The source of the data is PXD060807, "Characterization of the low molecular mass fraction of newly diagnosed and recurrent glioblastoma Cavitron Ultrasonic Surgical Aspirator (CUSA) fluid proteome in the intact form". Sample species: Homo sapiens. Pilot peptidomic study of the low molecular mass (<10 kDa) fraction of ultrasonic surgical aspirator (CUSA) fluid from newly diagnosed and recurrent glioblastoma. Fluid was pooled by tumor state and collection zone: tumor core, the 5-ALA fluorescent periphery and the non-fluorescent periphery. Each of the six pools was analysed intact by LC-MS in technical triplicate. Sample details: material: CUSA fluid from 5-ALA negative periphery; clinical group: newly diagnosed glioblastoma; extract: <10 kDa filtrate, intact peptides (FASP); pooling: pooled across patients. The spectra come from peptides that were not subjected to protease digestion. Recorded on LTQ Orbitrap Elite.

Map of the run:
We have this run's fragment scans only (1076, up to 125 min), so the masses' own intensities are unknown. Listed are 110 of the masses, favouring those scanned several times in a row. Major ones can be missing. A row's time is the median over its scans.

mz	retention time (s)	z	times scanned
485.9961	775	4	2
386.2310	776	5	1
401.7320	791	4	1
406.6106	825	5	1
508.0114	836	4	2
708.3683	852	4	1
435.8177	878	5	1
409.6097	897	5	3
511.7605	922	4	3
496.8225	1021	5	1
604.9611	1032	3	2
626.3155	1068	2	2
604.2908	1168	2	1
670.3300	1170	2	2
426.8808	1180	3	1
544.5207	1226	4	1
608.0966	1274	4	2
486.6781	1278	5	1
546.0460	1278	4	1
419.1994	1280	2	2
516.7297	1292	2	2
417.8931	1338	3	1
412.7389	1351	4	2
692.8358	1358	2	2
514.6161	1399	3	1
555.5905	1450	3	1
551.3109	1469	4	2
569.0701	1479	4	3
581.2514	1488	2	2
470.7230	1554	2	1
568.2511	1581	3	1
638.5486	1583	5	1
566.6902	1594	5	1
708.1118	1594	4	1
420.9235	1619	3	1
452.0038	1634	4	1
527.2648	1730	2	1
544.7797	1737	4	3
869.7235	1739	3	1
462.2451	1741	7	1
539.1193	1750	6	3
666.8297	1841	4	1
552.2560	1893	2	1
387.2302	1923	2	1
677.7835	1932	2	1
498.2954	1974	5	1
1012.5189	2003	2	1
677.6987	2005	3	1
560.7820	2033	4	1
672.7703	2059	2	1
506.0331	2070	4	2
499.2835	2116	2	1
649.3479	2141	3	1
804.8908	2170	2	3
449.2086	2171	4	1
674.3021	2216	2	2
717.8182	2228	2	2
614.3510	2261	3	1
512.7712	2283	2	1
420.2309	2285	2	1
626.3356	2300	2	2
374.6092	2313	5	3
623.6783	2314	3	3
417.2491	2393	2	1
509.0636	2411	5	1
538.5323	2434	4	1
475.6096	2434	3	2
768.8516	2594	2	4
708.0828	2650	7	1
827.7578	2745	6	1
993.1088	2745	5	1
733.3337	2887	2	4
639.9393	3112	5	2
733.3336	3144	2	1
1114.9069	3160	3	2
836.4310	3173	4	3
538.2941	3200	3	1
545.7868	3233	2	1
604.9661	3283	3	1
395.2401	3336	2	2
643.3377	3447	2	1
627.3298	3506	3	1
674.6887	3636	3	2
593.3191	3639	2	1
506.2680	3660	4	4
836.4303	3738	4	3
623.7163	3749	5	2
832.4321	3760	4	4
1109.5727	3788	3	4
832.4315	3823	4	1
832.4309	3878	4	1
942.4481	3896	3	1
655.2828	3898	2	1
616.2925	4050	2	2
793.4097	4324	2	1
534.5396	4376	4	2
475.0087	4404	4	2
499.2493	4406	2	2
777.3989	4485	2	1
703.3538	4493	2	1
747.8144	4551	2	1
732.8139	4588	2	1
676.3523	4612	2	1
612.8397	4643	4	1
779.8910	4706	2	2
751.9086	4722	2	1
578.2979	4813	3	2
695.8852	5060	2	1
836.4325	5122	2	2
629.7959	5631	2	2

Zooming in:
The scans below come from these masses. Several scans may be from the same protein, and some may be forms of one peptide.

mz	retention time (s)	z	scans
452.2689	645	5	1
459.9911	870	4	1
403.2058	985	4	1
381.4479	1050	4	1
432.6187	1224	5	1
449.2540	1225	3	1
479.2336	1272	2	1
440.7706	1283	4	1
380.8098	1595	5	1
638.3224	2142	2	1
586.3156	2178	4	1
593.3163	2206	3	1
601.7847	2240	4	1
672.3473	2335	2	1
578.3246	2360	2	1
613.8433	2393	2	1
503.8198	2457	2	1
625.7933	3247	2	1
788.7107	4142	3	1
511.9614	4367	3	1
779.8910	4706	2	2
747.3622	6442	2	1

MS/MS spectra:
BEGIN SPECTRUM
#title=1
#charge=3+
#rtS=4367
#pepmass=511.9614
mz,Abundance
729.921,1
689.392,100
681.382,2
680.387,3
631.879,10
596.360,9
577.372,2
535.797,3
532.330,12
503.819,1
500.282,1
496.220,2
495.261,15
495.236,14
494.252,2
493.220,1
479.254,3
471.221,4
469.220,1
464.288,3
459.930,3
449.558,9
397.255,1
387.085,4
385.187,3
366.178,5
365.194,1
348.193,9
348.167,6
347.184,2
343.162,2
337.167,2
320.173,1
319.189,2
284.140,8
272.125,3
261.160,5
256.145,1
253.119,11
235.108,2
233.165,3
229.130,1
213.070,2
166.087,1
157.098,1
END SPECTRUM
Likeliest peptide: GVDAQGTLSKIFKLG
Probability correct: 0.99
From: Myelin basic protein (MBP, P02686)
Fragment ions:
464.288	y4
577.372	y5
503.819	y9^2+
532.330	y10^2+
596.360	y11^2+
631.879	y12^2+
689.392	y13^2+
459.930	y13^3+
157.098	b2
272.125	b3
343.162	b4
471.221	b5
479.254	b10^2+
535.797	b11^2+
729.921	b14^2+
680.387	y13-H2O^2+
233.165	int(IF-CO)
261.160	int(IF)

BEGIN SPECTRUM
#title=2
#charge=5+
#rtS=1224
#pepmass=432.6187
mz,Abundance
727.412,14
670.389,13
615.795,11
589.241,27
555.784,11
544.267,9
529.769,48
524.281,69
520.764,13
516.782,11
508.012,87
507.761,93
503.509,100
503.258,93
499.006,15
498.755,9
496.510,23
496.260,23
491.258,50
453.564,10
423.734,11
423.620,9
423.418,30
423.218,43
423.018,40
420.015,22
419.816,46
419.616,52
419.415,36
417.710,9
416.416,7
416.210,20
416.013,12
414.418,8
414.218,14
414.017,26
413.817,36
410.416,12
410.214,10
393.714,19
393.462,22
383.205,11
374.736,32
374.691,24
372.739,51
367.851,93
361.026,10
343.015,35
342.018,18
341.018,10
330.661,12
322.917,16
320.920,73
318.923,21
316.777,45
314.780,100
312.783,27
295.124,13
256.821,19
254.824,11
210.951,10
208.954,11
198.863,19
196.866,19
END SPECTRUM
Likeliest peptide: MRDGEVIKESKQEHKDVM
Probability correct: 0.90
From: Glial fibrillary acidic protein (GFAP, P14136)
Fragment ions:
507.761	y8^2+
367.851	y9^3+
615.795	y10^2+
453.564	y11^3+
491.258	y12^3+
524.281	y13^3+
589.241	b5
295.124	b5^2+
529.769	b9^2+
498.755	y8-H2O^2+
520.764	b9-H2O^2+

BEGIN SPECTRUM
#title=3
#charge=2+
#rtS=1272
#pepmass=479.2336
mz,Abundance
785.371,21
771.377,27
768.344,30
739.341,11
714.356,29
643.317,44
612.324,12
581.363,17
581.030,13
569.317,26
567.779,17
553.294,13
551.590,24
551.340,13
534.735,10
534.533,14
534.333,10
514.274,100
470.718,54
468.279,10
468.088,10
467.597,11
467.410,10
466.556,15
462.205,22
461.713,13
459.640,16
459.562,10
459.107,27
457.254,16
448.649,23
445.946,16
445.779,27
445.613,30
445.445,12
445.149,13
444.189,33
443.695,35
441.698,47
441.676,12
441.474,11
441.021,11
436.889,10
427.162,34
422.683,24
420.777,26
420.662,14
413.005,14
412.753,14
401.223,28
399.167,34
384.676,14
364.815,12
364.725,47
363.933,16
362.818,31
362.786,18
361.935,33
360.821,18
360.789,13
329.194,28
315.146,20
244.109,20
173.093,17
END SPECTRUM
Likeliest peptide: WGAEGQRPG
Probability correct: 0.99
From: Myelin basic protein (MBP, P02686)
Fragment ions:
173.093	y2
329.194	y3
457.254	y4
514.274	y5
643.317	y6
714.356	y7
771.377	y8
244.109	b2
315.146	b3
444.189	b4
785.371	b7
768.344	b7-NH3
384.676	b7-NH3^2+
470.718	prec-NH3^2+

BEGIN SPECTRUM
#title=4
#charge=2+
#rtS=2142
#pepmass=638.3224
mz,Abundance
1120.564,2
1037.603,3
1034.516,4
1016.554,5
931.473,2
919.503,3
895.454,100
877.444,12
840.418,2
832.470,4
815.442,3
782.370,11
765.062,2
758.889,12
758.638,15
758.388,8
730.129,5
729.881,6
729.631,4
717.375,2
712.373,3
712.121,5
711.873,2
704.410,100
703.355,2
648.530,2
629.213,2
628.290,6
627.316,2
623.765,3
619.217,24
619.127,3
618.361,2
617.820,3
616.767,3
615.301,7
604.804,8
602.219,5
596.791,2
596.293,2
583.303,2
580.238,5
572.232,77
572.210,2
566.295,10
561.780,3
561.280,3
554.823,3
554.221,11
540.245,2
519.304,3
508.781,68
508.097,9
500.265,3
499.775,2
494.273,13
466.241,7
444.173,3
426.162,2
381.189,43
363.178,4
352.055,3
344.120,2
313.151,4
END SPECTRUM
Likeliest peptide: SGDPSQPLLPQH
Probability correct: 0.99
From: Band 3 anion transport protein (SLC4A1, P02730)
Fragment ions:
381.189	y3
494.273	y4
704.410	y6
832.470	y7
919.503	y8
1016.554	y9
508.781	y9^2+
566.295	y10^2+
444.173	b5
572.232	b6
782.370	b8
895.454	b9
1120.564	b11
363.178	y3-H2O
815.442	y7-NH3
499.775	y9-H2O^2+
500.265	y9-NH3^2+
426.162	b5-H2O
554.221	b6-H2O
877.444	b9-H2O
313.151	int(PSQ)

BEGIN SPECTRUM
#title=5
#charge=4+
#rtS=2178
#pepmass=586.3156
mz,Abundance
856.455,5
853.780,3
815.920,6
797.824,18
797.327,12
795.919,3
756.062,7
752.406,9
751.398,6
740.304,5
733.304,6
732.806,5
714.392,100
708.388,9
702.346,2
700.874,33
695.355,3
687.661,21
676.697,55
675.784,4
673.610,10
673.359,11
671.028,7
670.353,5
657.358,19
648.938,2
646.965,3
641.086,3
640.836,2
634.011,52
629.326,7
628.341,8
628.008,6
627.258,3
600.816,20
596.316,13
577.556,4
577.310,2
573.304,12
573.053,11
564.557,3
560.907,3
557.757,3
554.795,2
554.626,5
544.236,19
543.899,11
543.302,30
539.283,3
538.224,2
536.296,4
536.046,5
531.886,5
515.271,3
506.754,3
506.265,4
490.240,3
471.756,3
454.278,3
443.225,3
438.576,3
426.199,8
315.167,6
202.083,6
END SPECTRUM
Likeliest peptide: SNLQIRETSLDTKSVSEGHLK
Probability correct: 0.99
From: Glial fibrillary acidic protein (GFAP, P14136)
Fragment ions:
454.278	y4
670.353	y6
856.455	y8
543.302	y10^2+
600.816	y11^2+
657.358	y12^2+
438.576	y12^3+
700.874	y13^2+
751.398	y14^2+
815.920	y15^2+
596.316	y16^3+
634.011	y17^3+
676.697	y18^3+
714.392	y19^3+
536.046	y19^4+
752.406	y20^3+
564.557	y20^4+
202.083	b2
315.167	b3
443.225	b4
471.756	b8^2+
515.271	b9^2+
629.326	b11^2+
426.199	b4-NH3
539.283	b5-NH3
506.265	b9-H2O^2+
506.754	b9-NH3^2+
536.296	y19^4+ 13C

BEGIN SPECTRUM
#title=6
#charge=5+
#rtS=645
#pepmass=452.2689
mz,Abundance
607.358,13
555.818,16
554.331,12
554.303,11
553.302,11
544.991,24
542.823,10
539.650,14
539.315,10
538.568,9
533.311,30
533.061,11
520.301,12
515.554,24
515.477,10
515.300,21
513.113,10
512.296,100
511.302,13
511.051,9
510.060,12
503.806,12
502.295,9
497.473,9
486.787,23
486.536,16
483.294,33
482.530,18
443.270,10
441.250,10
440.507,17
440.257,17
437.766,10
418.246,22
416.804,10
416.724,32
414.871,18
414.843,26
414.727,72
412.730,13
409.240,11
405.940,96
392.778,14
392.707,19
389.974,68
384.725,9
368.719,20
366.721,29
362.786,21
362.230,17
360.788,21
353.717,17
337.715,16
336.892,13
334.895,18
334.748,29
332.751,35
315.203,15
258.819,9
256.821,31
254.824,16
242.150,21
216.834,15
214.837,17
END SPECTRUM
Likeliest peptide: KAPAQKVPAQKATGQKAAPAPKA
Probability correct: 0.90
From: Large ribosomal subunit protein eL14 (RPL14, P50914)
Fragment ions:
315.203	y3
483.294	y5
242.150	y5^2+
554.331	y6
520.301	y11^2+
555.818	y12^2+
512.296	y16^3+
362.230	b7^2+
502.295	b15^3+
544.991	b16^3+
368.719	y8-NH3^2+
607.358	b6-NH3
353.717	b7-NH3^2+
437.766	b9-NH3^2+

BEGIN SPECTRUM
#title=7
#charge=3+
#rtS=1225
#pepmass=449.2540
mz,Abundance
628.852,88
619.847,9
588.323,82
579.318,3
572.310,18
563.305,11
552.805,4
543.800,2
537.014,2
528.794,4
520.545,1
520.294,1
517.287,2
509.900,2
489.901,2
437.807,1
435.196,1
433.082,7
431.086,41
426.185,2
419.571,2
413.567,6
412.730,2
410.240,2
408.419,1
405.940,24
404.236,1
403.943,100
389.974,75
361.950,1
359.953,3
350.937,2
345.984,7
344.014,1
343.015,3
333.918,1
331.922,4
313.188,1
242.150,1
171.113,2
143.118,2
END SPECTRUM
Likeliest peptide: AVAASKERSGVSLA
Probability correct: 0.90
From: Histone H1.4 (H1-4, P10412) (or a close relative)
Fragment ions:
517.287	y10^2+
552.805	y11^2+
588.323	y12^2+
171.113	b2
242.150	b3
313.188	b4
528.794	b11^2+
572.310	b12^2+
628.852	b13^2+
543.800	y11-H2O^2+
579.318	y12-H2O^2+
563.305	b12-H2O^2+
619.847	b13-H2O^2+
143.118	a2

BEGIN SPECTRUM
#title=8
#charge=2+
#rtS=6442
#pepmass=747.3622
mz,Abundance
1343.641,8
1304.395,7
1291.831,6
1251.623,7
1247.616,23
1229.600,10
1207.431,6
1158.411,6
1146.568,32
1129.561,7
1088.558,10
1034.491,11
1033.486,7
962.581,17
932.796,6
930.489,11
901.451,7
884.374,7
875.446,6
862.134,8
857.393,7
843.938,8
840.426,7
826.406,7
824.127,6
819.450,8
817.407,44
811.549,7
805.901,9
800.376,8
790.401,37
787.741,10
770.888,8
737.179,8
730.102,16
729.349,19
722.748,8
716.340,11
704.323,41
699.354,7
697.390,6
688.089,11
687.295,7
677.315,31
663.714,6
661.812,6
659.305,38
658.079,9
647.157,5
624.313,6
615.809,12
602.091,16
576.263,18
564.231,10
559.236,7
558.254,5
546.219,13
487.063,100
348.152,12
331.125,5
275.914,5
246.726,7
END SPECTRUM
Likeliest peptide: [Acetyl]-AEYGTLLQDLTNN
Probability correct: 0.99
From: Astrocytic phosphoprotein PEA-15 (PEA15, Q15121)
Fragment ions:
348.152	y3
576.263	y5
704.323	y6
817.407	y7
930.489	y8
1088.558	y10
1251.623	y11
564.231	b5
677.315	b6
790.401	b7
1033.486	b9
1146.568	b10
1247.616	b11
331.125	y3-NH3
558.254	y5-H2O
559.236	y5-NH3
687.295	y6-NH3
800.376	y7-NH3
546.219	b5-H2O
659.305	b6-H2O
1229.600	b11-H2O
1343.641	b12-H2O

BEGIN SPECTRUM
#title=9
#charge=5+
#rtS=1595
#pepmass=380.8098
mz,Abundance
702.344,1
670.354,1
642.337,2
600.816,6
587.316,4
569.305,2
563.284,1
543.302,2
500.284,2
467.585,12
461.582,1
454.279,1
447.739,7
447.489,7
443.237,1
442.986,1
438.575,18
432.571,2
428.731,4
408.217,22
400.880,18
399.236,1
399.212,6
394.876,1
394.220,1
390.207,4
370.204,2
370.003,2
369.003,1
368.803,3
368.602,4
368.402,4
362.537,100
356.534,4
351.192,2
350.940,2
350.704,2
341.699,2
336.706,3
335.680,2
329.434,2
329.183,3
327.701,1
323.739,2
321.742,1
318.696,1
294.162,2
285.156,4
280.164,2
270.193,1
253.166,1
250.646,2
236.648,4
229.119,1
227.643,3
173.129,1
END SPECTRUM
Relative to scan 5, this peptide measures about 442.22 Da lighter. Shared peaks include that scan's y4, y6, y10^2+, y11^2+ and y12^3+. Shifted by that mass, divided by the ion's charge: scan 5's b8^2+ to 250.646 (b4^2+ here), b9^2+ to 294.162 (b5^2+ here), b11^2+ to 408.217 (b7^2+ here).
Likeliest peptide: IRETSLDTKSVSEGHLK
Probability correct: 0.99
From: Glial fibrillary acidic protein (GFAP, P14136)
Fragment ions:
454.279	y4
227.643	y4^2+
670.354	y6
335.680	y6^2+
428.731	y8^2+
543.302	y10^2+
362.537	y10^3+
600.816	y11^2+
400.880	y11^3+
438.575	y12^3+
467.585	y13^3+
270.193	b2
399.236	b3
500.284	b4
250.646	b4^2+
587.316	b5
294.162	b5^2+
350.704	b6^2+
408.217	b7^2+
253.166	b2-NH3
569.305	b5-H2O
285.156	b5-H2O^2+
341.699	b6-H2O^2+
399.212	b7-H2O^2+
229.119	int(LD)

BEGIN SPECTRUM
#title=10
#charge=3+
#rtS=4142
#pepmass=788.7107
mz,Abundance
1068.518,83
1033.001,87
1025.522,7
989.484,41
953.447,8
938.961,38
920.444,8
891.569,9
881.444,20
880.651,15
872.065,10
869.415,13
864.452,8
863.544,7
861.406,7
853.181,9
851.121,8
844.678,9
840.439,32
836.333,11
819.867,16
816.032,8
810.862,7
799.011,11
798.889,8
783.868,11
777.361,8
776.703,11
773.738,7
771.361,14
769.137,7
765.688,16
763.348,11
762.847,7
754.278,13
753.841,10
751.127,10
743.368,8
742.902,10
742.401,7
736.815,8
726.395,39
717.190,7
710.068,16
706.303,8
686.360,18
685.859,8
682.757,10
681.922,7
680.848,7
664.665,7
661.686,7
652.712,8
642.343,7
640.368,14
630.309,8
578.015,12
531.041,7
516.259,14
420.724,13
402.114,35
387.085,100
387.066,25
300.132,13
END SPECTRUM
Likeliest peptide: NNASTDYDLSDKSINPLGGFVH
Probability correct: 0.99
From: Large ribosomal subunit protein uL3 (RPL3, P39023)
Fragment ions:
516.259	y5
726.395	y7
840.439	y8
420.724	y8^2+
642.343	y12^2+
685.859	y13^2+
742.401	y14^2+
881.444	y16^2+
938.961	y17^2+
989.484	y18^2+
1033.001	y19^2+
1068.518	y20^2+
300.132	b3
706.303	b13^2+
762.847	b14^2+
819.867	b15^2+
953.447	b18^2+
753.841	b14-H2O^2+
810.862	b15-H2O^2+
742.902	y14^2+ 13C
763.348	b14^2+ 13C

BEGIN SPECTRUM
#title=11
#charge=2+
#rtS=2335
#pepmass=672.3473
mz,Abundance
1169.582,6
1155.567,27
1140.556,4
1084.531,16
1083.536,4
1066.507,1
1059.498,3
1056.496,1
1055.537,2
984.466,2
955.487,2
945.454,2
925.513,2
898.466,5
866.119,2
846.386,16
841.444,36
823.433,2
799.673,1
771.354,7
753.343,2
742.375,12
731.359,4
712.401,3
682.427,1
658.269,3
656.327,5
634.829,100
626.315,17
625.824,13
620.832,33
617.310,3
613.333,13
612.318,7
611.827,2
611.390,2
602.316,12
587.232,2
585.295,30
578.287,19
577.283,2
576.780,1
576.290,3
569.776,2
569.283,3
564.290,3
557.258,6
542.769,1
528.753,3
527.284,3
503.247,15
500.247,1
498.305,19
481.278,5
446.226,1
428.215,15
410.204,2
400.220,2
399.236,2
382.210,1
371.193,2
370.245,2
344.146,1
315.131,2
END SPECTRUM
Likeliest peptide: GKVNVDEVGGEALG
Probability correct: 0.99
From: Hemoglobin subunit beta (HBB, P68871) (or a close relative)
Fragment ions:
446.226	y5
503.247	y6
602.316	y7
731.359	y8
846.386	y9
945.454	y10
1059.498	y11
399.236	b4
498.305	b5
613.333	b6
742.375	b7
841.444	b8
898.466	b9
955.487	b10
1084.531	b11
542.769	b11^2+
1155.567	b12
578.287	b12^2+
634.829	b13^2+
371.193	y4-H2O
428.215	y5-H2O
1140.556	y12-H2O
382.210	b4-NH3
481.278	b5-NH3
823.433	b8-H2O
569.283	b12-H2O^2+
569.776	b12-NH3^2+
625.824	b13-H2O^2+
626.315	b13-NH3^2+
315.131	int(GGEA)
344.146	int(VDE)

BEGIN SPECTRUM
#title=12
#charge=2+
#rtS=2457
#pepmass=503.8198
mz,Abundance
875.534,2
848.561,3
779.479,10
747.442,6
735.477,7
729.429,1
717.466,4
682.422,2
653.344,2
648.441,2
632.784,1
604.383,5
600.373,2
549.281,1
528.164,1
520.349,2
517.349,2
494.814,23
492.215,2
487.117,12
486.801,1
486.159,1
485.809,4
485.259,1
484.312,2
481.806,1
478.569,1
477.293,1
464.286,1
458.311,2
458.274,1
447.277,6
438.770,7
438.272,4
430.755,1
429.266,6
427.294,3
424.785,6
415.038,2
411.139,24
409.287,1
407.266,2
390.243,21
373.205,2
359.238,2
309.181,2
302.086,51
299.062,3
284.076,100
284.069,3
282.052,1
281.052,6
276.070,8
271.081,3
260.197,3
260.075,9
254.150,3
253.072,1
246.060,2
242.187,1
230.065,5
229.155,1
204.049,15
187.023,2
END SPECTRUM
Likeliest peptide: GTLSKIFKL
Probability correct: 0.99
From: Myelin basic protein (MBP, P02686)
Fragment ions:
260.197	y2
407.266	y3
520.349	y4
648.441	y5
735.477	y6
848.561	y7
424.785	y7^2+
600.373	b6
747.442	b7
875.534	b8
438.272	b8^2+
242.187	y2-H2O
390.243	y3-NH3
717.466	y6-H2O
359.238	y6-H2O^2+
254.150	b3-H2O
729.429	b7-H2O
429.266	b8-H2O^2+
494.814	prec-H2O^2+
517.349	int(KIFK)

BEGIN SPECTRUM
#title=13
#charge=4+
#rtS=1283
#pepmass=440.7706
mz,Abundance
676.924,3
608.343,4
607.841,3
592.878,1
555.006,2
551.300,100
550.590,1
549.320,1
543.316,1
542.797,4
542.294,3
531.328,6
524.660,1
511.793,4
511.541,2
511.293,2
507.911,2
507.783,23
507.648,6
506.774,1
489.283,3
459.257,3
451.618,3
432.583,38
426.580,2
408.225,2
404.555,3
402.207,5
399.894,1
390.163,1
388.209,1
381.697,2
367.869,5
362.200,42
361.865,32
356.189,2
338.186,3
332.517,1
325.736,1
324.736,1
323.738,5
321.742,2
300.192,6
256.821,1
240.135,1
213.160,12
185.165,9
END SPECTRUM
Likeliest peptide: PAAPAPAEKTPVKKKAR
Probability correct: 0.90
From: Histone H1.4 (H1-4, P10412)
Fragment ions:
592.878	y10^2+
676.924	y12^2+
451.618	y12^3+
507.648	y14^3+
531.328	y15^3+
555.006	y16^3+
240.135	b3
408.225	b5

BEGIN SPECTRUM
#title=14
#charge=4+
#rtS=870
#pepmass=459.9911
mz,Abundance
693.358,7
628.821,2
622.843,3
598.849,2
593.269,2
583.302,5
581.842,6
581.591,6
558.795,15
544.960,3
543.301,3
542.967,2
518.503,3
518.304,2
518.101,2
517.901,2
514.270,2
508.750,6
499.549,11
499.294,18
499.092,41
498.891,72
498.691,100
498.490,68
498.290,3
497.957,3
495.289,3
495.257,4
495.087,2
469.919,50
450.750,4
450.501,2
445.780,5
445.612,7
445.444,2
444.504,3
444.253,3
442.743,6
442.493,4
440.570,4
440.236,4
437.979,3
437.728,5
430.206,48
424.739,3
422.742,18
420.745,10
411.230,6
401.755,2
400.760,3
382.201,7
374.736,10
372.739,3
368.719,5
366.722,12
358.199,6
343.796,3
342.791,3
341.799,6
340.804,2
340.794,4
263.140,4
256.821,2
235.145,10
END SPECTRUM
Likeliest peptide: RASDYKSAHKGFKGVDA
Probability correct: 0.90
From: Myelin basic protein (MBP, P02686)
Fragment ions:
693.358	y7
411.230	y8^2+
558.795	y11^2+
622.843	y12^2+
469.919	y13^3+
430.206	b4
593.269	b5
508.750	b9^2+
382.201	b10^3+
544.960	b15^3+
583.302	b16^3+

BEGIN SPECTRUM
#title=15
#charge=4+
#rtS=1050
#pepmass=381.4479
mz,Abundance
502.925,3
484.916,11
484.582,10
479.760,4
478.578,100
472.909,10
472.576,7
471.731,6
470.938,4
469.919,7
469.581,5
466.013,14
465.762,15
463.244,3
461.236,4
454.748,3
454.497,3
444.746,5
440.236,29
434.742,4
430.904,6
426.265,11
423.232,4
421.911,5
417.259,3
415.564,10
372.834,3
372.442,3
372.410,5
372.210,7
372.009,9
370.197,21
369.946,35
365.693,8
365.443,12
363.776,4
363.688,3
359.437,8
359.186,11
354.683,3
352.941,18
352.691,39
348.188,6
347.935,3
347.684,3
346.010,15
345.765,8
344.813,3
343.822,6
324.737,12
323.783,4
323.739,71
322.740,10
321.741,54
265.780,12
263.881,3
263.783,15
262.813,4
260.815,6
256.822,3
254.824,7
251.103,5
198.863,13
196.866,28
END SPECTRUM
Against scan 14, the neutral mass is about 314.17 Da lighter. The peaks in common include that scan's y13^3+. Shifted by that mass, divided by the ion's charge: scan 14's b15^3+ to 440.236 (b12^3+ here), b16^3+ to 478.578 (b13^3+ here).
Likeliest peptide: DYKSAHKGFKGVDA
Probability correct: 0.90
From: Myelin basic protein (MBP, P02686)
Fragment ions:
479.760	y9^2+
415.564	y12^3+
469.919	y13^3+
352.691	y13^4+
440.236	b12^3+
478.578	b13^3+
251.103	a2
352.941	y13^4+ 13C

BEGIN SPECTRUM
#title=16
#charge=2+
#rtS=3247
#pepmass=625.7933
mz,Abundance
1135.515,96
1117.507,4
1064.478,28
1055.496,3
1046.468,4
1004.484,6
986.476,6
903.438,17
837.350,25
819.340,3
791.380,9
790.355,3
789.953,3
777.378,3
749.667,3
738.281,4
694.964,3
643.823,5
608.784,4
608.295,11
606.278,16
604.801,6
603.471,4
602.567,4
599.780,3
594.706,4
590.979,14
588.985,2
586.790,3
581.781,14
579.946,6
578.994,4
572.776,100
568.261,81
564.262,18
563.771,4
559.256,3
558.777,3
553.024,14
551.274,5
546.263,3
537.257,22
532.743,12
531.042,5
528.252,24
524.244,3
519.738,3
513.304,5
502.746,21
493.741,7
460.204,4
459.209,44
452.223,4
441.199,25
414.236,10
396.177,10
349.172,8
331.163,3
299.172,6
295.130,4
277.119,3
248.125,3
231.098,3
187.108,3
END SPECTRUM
Likeliest peptide: VSSGEMM[Oxidation]VGGLAP
Probability correct: 0.60
Runners-up: VSSGEM[Oxidation]MVGGLAP [0.40]
The fragments leave the site open.
From: Glial fibrillary acidic protein (GFAP, P14136)
Fragment ions, taking the likeliest candidate:
414.236	y5
513.304	y6
791.380	y8
187.108	b2
331.163	b4
460.204	b5
738.281	b7
837.350	b8
1064.478	b11
1135.515	b12
819.340	b8-H2O
1046.468	b11-H2O
1117.507	b12-H2O
299.172	int(GGLA)

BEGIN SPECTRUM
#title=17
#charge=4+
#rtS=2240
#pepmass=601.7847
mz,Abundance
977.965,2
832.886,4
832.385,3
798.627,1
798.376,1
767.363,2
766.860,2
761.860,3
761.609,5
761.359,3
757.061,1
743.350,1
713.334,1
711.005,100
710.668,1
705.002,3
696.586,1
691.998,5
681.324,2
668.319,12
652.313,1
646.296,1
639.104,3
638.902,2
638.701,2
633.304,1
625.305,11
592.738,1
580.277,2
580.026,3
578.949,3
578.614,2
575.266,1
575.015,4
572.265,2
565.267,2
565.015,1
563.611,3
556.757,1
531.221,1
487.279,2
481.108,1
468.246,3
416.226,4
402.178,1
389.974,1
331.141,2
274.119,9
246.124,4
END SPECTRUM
Likeliest peptide: SWGAEGQRPGFGYGGRASDYKSA
Probability correct: 0.90
From: Myelin basic protein (MBP, P02686)
Fragment ions:
468.246	y4
766.860	y15^2+
563.611	y16^3+
625.305	y18^3+
668.319	y19^3+
691.998	y20^3+
711.005	y21^3+
580.026	y22^4+
274.119	b2
331.141	b3
402.178	b4
531.221	b5
832.385	b16^2+
578.949	b17^3+
646.296	b19^3+
743.350	b21^3+
565.267	y5-H2O
246.124	a2
580.277	y22^4+ 13C
767.363	y15^2+ 13C
832.886	b16^2+ 13C

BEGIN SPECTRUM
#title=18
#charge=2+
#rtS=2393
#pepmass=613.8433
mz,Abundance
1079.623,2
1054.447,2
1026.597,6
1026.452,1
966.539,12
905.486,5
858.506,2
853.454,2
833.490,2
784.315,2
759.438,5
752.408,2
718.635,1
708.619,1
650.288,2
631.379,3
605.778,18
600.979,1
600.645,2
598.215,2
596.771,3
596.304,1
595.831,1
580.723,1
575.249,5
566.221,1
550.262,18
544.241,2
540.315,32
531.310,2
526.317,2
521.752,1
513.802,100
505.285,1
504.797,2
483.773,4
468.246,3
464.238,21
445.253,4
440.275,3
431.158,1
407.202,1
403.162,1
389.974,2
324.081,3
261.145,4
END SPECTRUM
Likeliest peptide: AEPAVQRTLLE
Probability correct: 0.99
From: CD99 antigen (CD99, P14209)
Fragment ions:
261.145	y2
631.379	y5
759.438	y6
858.506	y7
1026.597	y9
513.802	y9^2+
468.246	b5
596.304	b6
752.408	b7
853.454	b8
966.539	b9
483.773	b9^2+
1079.623	b10
540.315	b10^2+
504.797	y9-H2O^2+
505.285	y9-NH3^2+
531.310	b10-H2O^2+

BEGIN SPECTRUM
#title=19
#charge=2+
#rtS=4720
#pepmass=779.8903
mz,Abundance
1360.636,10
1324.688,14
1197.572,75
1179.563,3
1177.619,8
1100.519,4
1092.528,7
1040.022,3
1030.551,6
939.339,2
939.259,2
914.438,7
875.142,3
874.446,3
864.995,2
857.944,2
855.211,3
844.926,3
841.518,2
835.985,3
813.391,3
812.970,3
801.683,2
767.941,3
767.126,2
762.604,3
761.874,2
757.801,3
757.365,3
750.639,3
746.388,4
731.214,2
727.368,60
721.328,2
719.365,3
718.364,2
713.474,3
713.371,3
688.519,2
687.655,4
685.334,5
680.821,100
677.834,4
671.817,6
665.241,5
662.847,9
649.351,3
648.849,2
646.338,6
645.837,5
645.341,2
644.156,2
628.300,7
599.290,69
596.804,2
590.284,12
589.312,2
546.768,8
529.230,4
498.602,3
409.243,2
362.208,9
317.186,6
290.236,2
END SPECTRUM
Likeliest peptide: VVYPWTQRFFES
Probability correct: 0.99
From: Hemoglobin subunit beta (HBB, P68871) (or a close relative)
Fragment ions:
529.230	y4
685.334	y5
813.391	y6
914.438	y7
1100.519	y8
1197.572	y9
599.290	y9^2+
1360.636	y10
680.821	y10^2+
362.208	b3
645.341	b5
746.388	b6
874.446	b7
1030.551	b8
1177.619	b9
589.312	b9^2+
1324.688	b10
662.847	b10^2+
727.368	b11^2+
1179.563	y9-H2O
590.284	y9-H2O^2+
671.817	y10-H2O^2+
718.364	b11-H2O^2+

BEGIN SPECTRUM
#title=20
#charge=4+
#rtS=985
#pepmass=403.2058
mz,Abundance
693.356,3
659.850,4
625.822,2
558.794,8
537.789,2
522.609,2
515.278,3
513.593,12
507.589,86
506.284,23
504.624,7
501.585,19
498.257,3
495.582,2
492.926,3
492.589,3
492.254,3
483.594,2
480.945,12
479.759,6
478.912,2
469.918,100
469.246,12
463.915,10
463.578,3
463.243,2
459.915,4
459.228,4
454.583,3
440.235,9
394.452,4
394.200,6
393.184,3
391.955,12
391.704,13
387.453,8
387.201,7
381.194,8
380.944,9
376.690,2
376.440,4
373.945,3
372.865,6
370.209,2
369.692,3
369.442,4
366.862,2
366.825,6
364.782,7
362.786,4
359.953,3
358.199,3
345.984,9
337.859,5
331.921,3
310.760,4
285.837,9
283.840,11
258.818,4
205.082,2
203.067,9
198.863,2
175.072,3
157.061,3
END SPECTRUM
Relative to scan 15, the neutral mass is about 87.03 Da heavier. Shared peaks include scan 15's y9^2+ and y13^3+. Shifted by that mass, divided by the ion's charge: that scan's b12^3+ to 469.246 (b13^3+ here), b13^3+ to 507.589 (b14^3+ here).
Likeliest peptide: SDYKSAHKGFKGVDA
Probability correct: 0.99
From: Myelin basic protein (MBP, P02686)
Fragment ions:
205.082	y2
693.356	y7
479.759	y9^2+
515.278	y10^2+
558.794	y11^2+
372.865	y11^3+
469.918	y13^3+
203.067	b2
459.228	b8^2+
469.246	b13^3+
507.589	b14^3+
175.072	a2

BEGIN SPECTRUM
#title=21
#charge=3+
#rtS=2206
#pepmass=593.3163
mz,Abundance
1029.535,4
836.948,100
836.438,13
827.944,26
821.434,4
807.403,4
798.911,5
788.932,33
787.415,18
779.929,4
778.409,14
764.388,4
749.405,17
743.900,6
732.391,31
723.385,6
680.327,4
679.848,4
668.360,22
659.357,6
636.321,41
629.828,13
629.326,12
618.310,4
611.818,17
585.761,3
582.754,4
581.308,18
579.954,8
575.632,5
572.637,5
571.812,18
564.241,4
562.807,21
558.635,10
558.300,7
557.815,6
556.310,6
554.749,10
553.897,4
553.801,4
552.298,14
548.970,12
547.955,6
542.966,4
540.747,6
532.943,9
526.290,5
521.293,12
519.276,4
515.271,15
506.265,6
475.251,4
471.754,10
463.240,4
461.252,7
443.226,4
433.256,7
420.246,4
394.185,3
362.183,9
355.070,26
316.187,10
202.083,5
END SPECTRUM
Relative to scan 5, this peptide measures about 564.31 Da lighter. The peaks in common include that scan's b2, b4, b8^2+, b9^2+ and b11^2+. Shifted by that mass, divided by the ion's charge: scan 5's y19^3+ to 526.290 (y14^3+ here).
Likeliest peptide: SNLQIRETSLDTKSVS
Probability correct: 0.99
From: Glial fibrillary acidic protein (GFAP, P14136)
Fragment ions:
420.246	y4
521.293	y5
636.321	y6
749.405	y7
836.438	y8
611.818	y11^2+
668.360	y12^2+
732.391	y13^2+
788.932	y14^2+
526.290	y14^3+
202.083	b2
443.226	b4
556.310	b5
471.754	b8^2+
1029.535	b9
515.271	b9^2+
571.812	b10^2+
629.326	b11^2+
679.848	b12^2+
743.900	b13^2+
787.415	b14^2+
836.948	b15^2+
618.310	y6-H2O
659.357	y12-H2O^2+
723.385	y13-H2O^2+
779.929	y14-H2O^2+
463.240	b8-NH3^2+
506.265	b9-H2O^2+
562.807	b10-H2O^2+
778.409	b14-H2O^2+
827.944	b15-H2O^2+
629.828	b11^2+ 13C

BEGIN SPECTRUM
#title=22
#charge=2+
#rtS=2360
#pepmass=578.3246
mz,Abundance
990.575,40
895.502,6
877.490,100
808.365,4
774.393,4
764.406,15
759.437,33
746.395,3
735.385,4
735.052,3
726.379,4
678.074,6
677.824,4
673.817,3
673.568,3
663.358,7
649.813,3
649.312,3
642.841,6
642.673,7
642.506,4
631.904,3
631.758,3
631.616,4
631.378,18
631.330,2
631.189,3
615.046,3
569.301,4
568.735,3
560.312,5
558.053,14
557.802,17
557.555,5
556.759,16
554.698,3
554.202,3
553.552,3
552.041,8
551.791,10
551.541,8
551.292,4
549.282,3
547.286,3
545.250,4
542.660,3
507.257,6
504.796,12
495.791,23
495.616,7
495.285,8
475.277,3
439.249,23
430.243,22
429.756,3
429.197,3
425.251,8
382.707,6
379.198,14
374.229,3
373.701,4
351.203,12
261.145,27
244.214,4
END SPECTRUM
Relative to scan 18, the neutral mass is about 71.04 Da lighter. Recurring here: that scan's y2, y5 and y6. Shifted by that mass, divided by the ion's charge: scan 18's b9 to 895.502 (b8 here), b10^2+ to 504.796 (b9^2+ here).
Likeliest peptide: EPAVQRTLLE
Probability correct: 0.99
From: CD99 antigen (CD99, P14209)
Fragment ions:
261.145	y2
374.229	y3
475.277	y4
631.378	y5
759.437	y6
429.756	y7^2+
895.502	b8
504.796	b9^2+
379.198	b4-H2O
507.257	b5-H2O
663.358	b6-H2O
764.406	b7-H2O
382.707	b7-H2O^2+
877.490	b8-H2O
439.249	b8-H2O^2+
990.575	b9-H2O
495.791	b9-H2O^2+

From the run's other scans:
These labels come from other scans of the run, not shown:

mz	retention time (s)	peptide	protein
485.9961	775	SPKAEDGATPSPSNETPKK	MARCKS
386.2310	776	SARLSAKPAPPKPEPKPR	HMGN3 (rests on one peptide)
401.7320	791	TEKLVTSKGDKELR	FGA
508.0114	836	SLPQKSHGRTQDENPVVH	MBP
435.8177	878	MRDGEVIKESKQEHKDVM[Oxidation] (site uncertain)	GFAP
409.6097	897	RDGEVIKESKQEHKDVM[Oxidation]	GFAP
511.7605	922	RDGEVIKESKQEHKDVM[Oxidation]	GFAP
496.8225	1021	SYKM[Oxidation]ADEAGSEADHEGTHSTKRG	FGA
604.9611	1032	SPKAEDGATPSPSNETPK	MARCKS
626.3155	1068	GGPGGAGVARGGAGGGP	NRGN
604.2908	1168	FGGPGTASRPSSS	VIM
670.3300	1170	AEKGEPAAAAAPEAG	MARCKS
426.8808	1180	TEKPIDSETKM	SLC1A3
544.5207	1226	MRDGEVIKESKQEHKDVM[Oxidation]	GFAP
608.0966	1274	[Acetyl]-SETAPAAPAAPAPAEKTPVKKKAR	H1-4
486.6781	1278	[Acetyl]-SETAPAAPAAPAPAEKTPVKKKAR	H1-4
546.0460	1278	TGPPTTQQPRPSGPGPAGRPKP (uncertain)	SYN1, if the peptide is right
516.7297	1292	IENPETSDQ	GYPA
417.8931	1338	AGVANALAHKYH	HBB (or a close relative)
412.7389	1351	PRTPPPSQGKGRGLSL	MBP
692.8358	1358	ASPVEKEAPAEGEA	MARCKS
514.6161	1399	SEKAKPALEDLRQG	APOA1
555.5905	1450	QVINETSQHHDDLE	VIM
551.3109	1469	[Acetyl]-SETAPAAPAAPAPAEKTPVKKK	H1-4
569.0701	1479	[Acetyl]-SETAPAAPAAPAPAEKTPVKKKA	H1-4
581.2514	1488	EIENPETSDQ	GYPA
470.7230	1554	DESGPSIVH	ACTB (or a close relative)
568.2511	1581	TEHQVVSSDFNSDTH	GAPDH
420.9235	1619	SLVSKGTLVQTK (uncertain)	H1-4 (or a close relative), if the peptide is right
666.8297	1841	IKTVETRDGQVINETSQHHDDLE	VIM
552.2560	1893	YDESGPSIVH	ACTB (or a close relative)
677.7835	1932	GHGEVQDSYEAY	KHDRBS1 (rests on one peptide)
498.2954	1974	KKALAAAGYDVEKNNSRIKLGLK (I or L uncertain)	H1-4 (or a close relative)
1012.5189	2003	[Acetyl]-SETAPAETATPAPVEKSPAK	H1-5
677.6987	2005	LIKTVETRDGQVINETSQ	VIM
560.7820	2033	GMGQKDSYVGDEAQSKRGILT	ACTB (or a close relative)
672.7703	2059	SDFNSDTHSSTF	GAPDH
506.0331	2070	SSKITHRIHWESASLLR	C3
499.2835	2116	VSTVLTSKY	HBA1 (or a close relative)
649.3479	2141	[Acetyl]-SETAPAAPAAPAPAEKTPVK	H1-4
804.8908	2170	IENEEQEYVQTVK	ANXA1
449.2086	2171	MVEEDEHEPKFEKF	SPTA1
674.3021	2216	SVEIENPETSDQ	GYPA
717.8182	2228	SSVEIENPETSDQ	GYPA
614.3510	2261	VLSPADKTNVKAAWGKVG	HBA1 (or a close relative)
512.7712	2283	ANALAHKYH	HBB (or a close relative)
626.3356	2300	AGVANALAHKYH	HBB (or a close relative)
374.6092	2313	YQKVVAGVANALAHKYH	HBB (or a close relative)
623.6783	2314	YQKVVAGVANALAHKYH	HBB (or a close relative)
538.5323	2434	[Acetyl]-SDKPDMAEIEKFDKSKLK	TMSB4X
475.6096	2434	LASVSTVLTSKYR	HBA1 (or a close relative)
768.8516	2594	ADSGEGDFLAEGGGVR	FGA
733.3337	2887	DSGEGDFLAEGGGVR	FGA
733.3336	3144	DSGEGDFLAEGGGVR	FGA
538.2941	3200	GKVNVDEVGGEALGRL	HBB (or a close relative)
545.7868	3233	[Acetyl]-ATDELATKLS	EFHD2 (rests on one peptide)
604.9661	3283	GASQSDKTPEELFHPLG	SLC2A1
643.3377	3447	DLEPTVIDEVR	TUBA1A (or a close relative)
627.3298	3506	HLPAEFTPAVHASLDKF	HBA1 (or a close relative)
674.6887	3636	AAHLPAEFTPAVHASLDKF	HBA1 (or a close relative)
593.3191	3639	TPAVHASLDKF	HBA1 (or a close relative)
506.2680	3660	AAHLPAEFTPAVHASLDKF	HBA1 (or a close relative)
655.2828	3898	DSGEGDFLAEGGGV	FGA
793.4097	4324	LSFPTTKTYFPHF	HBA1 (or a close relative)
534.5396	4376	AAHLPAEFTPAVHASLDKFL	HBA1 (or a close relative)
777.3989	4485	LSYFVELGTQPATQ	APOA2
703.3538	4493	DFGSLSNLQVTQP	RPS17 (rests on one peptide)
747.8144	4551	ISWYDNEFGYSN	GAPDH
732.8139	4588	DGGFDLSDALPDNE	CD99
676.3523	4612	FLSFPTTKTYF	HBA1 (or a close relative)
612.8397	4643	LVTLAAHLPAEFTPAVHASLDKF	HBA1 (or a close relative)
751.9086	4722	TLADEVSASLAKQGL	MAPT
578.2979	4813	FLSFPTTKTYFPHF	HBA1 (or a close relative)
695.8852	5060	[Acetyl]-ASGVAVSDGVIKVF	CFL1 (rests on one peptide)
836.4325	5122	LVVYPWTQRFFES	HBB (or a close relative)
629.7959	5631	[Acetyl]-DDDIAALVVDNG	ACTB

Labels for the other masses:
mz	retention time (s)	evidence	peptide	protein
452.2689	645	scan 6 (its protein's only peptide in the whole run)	KAPAQKVPAQKATGQKAAPAPKA	RPL14 (rests on one peptide)
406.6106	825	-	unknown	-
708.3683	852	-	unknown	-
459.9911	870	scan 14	RASDYKSAHKGFKGVDA	MBP
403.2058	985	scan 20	SDYKSAHKGFKGVDA	MBP
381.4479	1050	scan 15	DYKSAHKGFKGVDA	MBP
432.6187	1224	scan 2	MRDGEVIKESKQEHKDVM	GFAP
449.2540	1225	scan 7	AVAASKERSGVSLA	H1-4 (or a close relative)
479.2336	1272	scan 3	WGAEGQRPG	MBP
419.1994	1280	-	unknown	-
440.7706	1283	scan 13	PAAPAPAEKTPVKKKAR	H1-4
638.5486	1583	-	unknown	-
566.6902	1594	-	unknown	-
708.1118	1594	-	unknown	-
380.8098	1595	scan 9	IRETSLDTKSVSEGHLK	GFAP
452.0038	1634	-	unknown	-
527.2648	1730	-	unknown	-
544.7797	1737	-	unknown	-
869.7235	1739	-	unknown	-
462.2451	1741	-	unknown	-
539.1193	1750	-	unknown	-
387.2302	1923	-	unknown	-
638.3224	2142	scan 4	SGDPSQPLLPQH	SLC4A1
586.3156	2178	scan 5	SNLQIRETSLDTKSVSEGHLK	GFAP
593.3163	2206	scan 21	SNLQIRETSLDTKSVS	GFAP
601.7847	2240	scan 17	SWGAEGQRPGFGYGGRASDYKSA	MBP
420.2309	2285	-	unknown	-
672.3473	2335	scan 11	GKVNVDEVGGEALG	HBB (or a close relative)
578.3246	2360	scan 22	EPAVQRTLLE	CD99
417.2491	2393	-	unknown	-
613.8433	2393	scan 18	AEPAVQRTLLE	CD99
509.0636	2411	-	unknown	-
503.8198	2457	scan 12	GTLSKIFKL	MBP
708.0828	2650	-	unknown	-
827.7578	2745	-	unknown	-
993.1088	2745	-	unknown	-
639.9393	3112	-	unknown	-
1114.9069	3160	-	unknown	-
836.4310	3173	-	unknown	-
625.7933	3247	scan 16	VSSGEMM[Oxidation]VGGLAP (site uncertain)	GFAP
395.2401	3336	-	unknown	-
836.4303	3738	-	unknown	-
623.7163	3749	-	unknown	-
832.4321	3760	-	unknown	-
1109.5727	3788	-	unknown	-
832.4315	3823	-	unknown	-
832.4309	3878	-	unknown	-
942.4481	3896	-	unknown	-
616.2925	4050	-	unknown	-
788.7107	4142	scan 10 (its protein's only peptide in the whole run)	NNASTDYDLSDKSINPLGGFVH	RPL3 (rests on one peptide)
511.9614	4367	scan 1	GVDAQGTLSKIFKLG	MBP
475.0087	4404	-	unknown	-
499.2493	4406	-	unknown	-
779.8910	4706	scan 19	VVYPWTQRFFES	HBB (or a close relative)
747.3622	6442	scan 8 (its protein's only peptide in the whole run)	[Acetyl]-AEYGTLLQDLTNN	PEA15 (rests on one peptide)

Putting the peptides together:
- Scans 1, 3, 12, 14, 15, 17 and 20: 7 peptides of Myelin basic protein (MBP, P02686). These scans cover residues 249-291 of its 304 residues.
- Scans 2, 5, 9, 16 and 21: 5 peptides of Glial fibrillary acidic protein (GFAP, P14136). These scans cover residues 15-27, 385-405 and 415-432 of its 432 residues.
- Scans 7 and 13: 2 peptides of Histone H1.4 (H1-4, P10412). These scans cover residues 9-25 and 47-60 of its 219 residues. 1 of the peptides could also come from a close relative.
- Scans 11 and 19: 2 peptides of Hemoglobin subunit beta (HBB, P68871). These scans cover residues 17-30 and 34-45 of its 147 residues. 1 of the peptides could also come from a close relative.
- Scans 18 and 22: 2 peptides of CD99 antigen (CD99, P14209). These scans cover residues 174-184 of its 185 residues.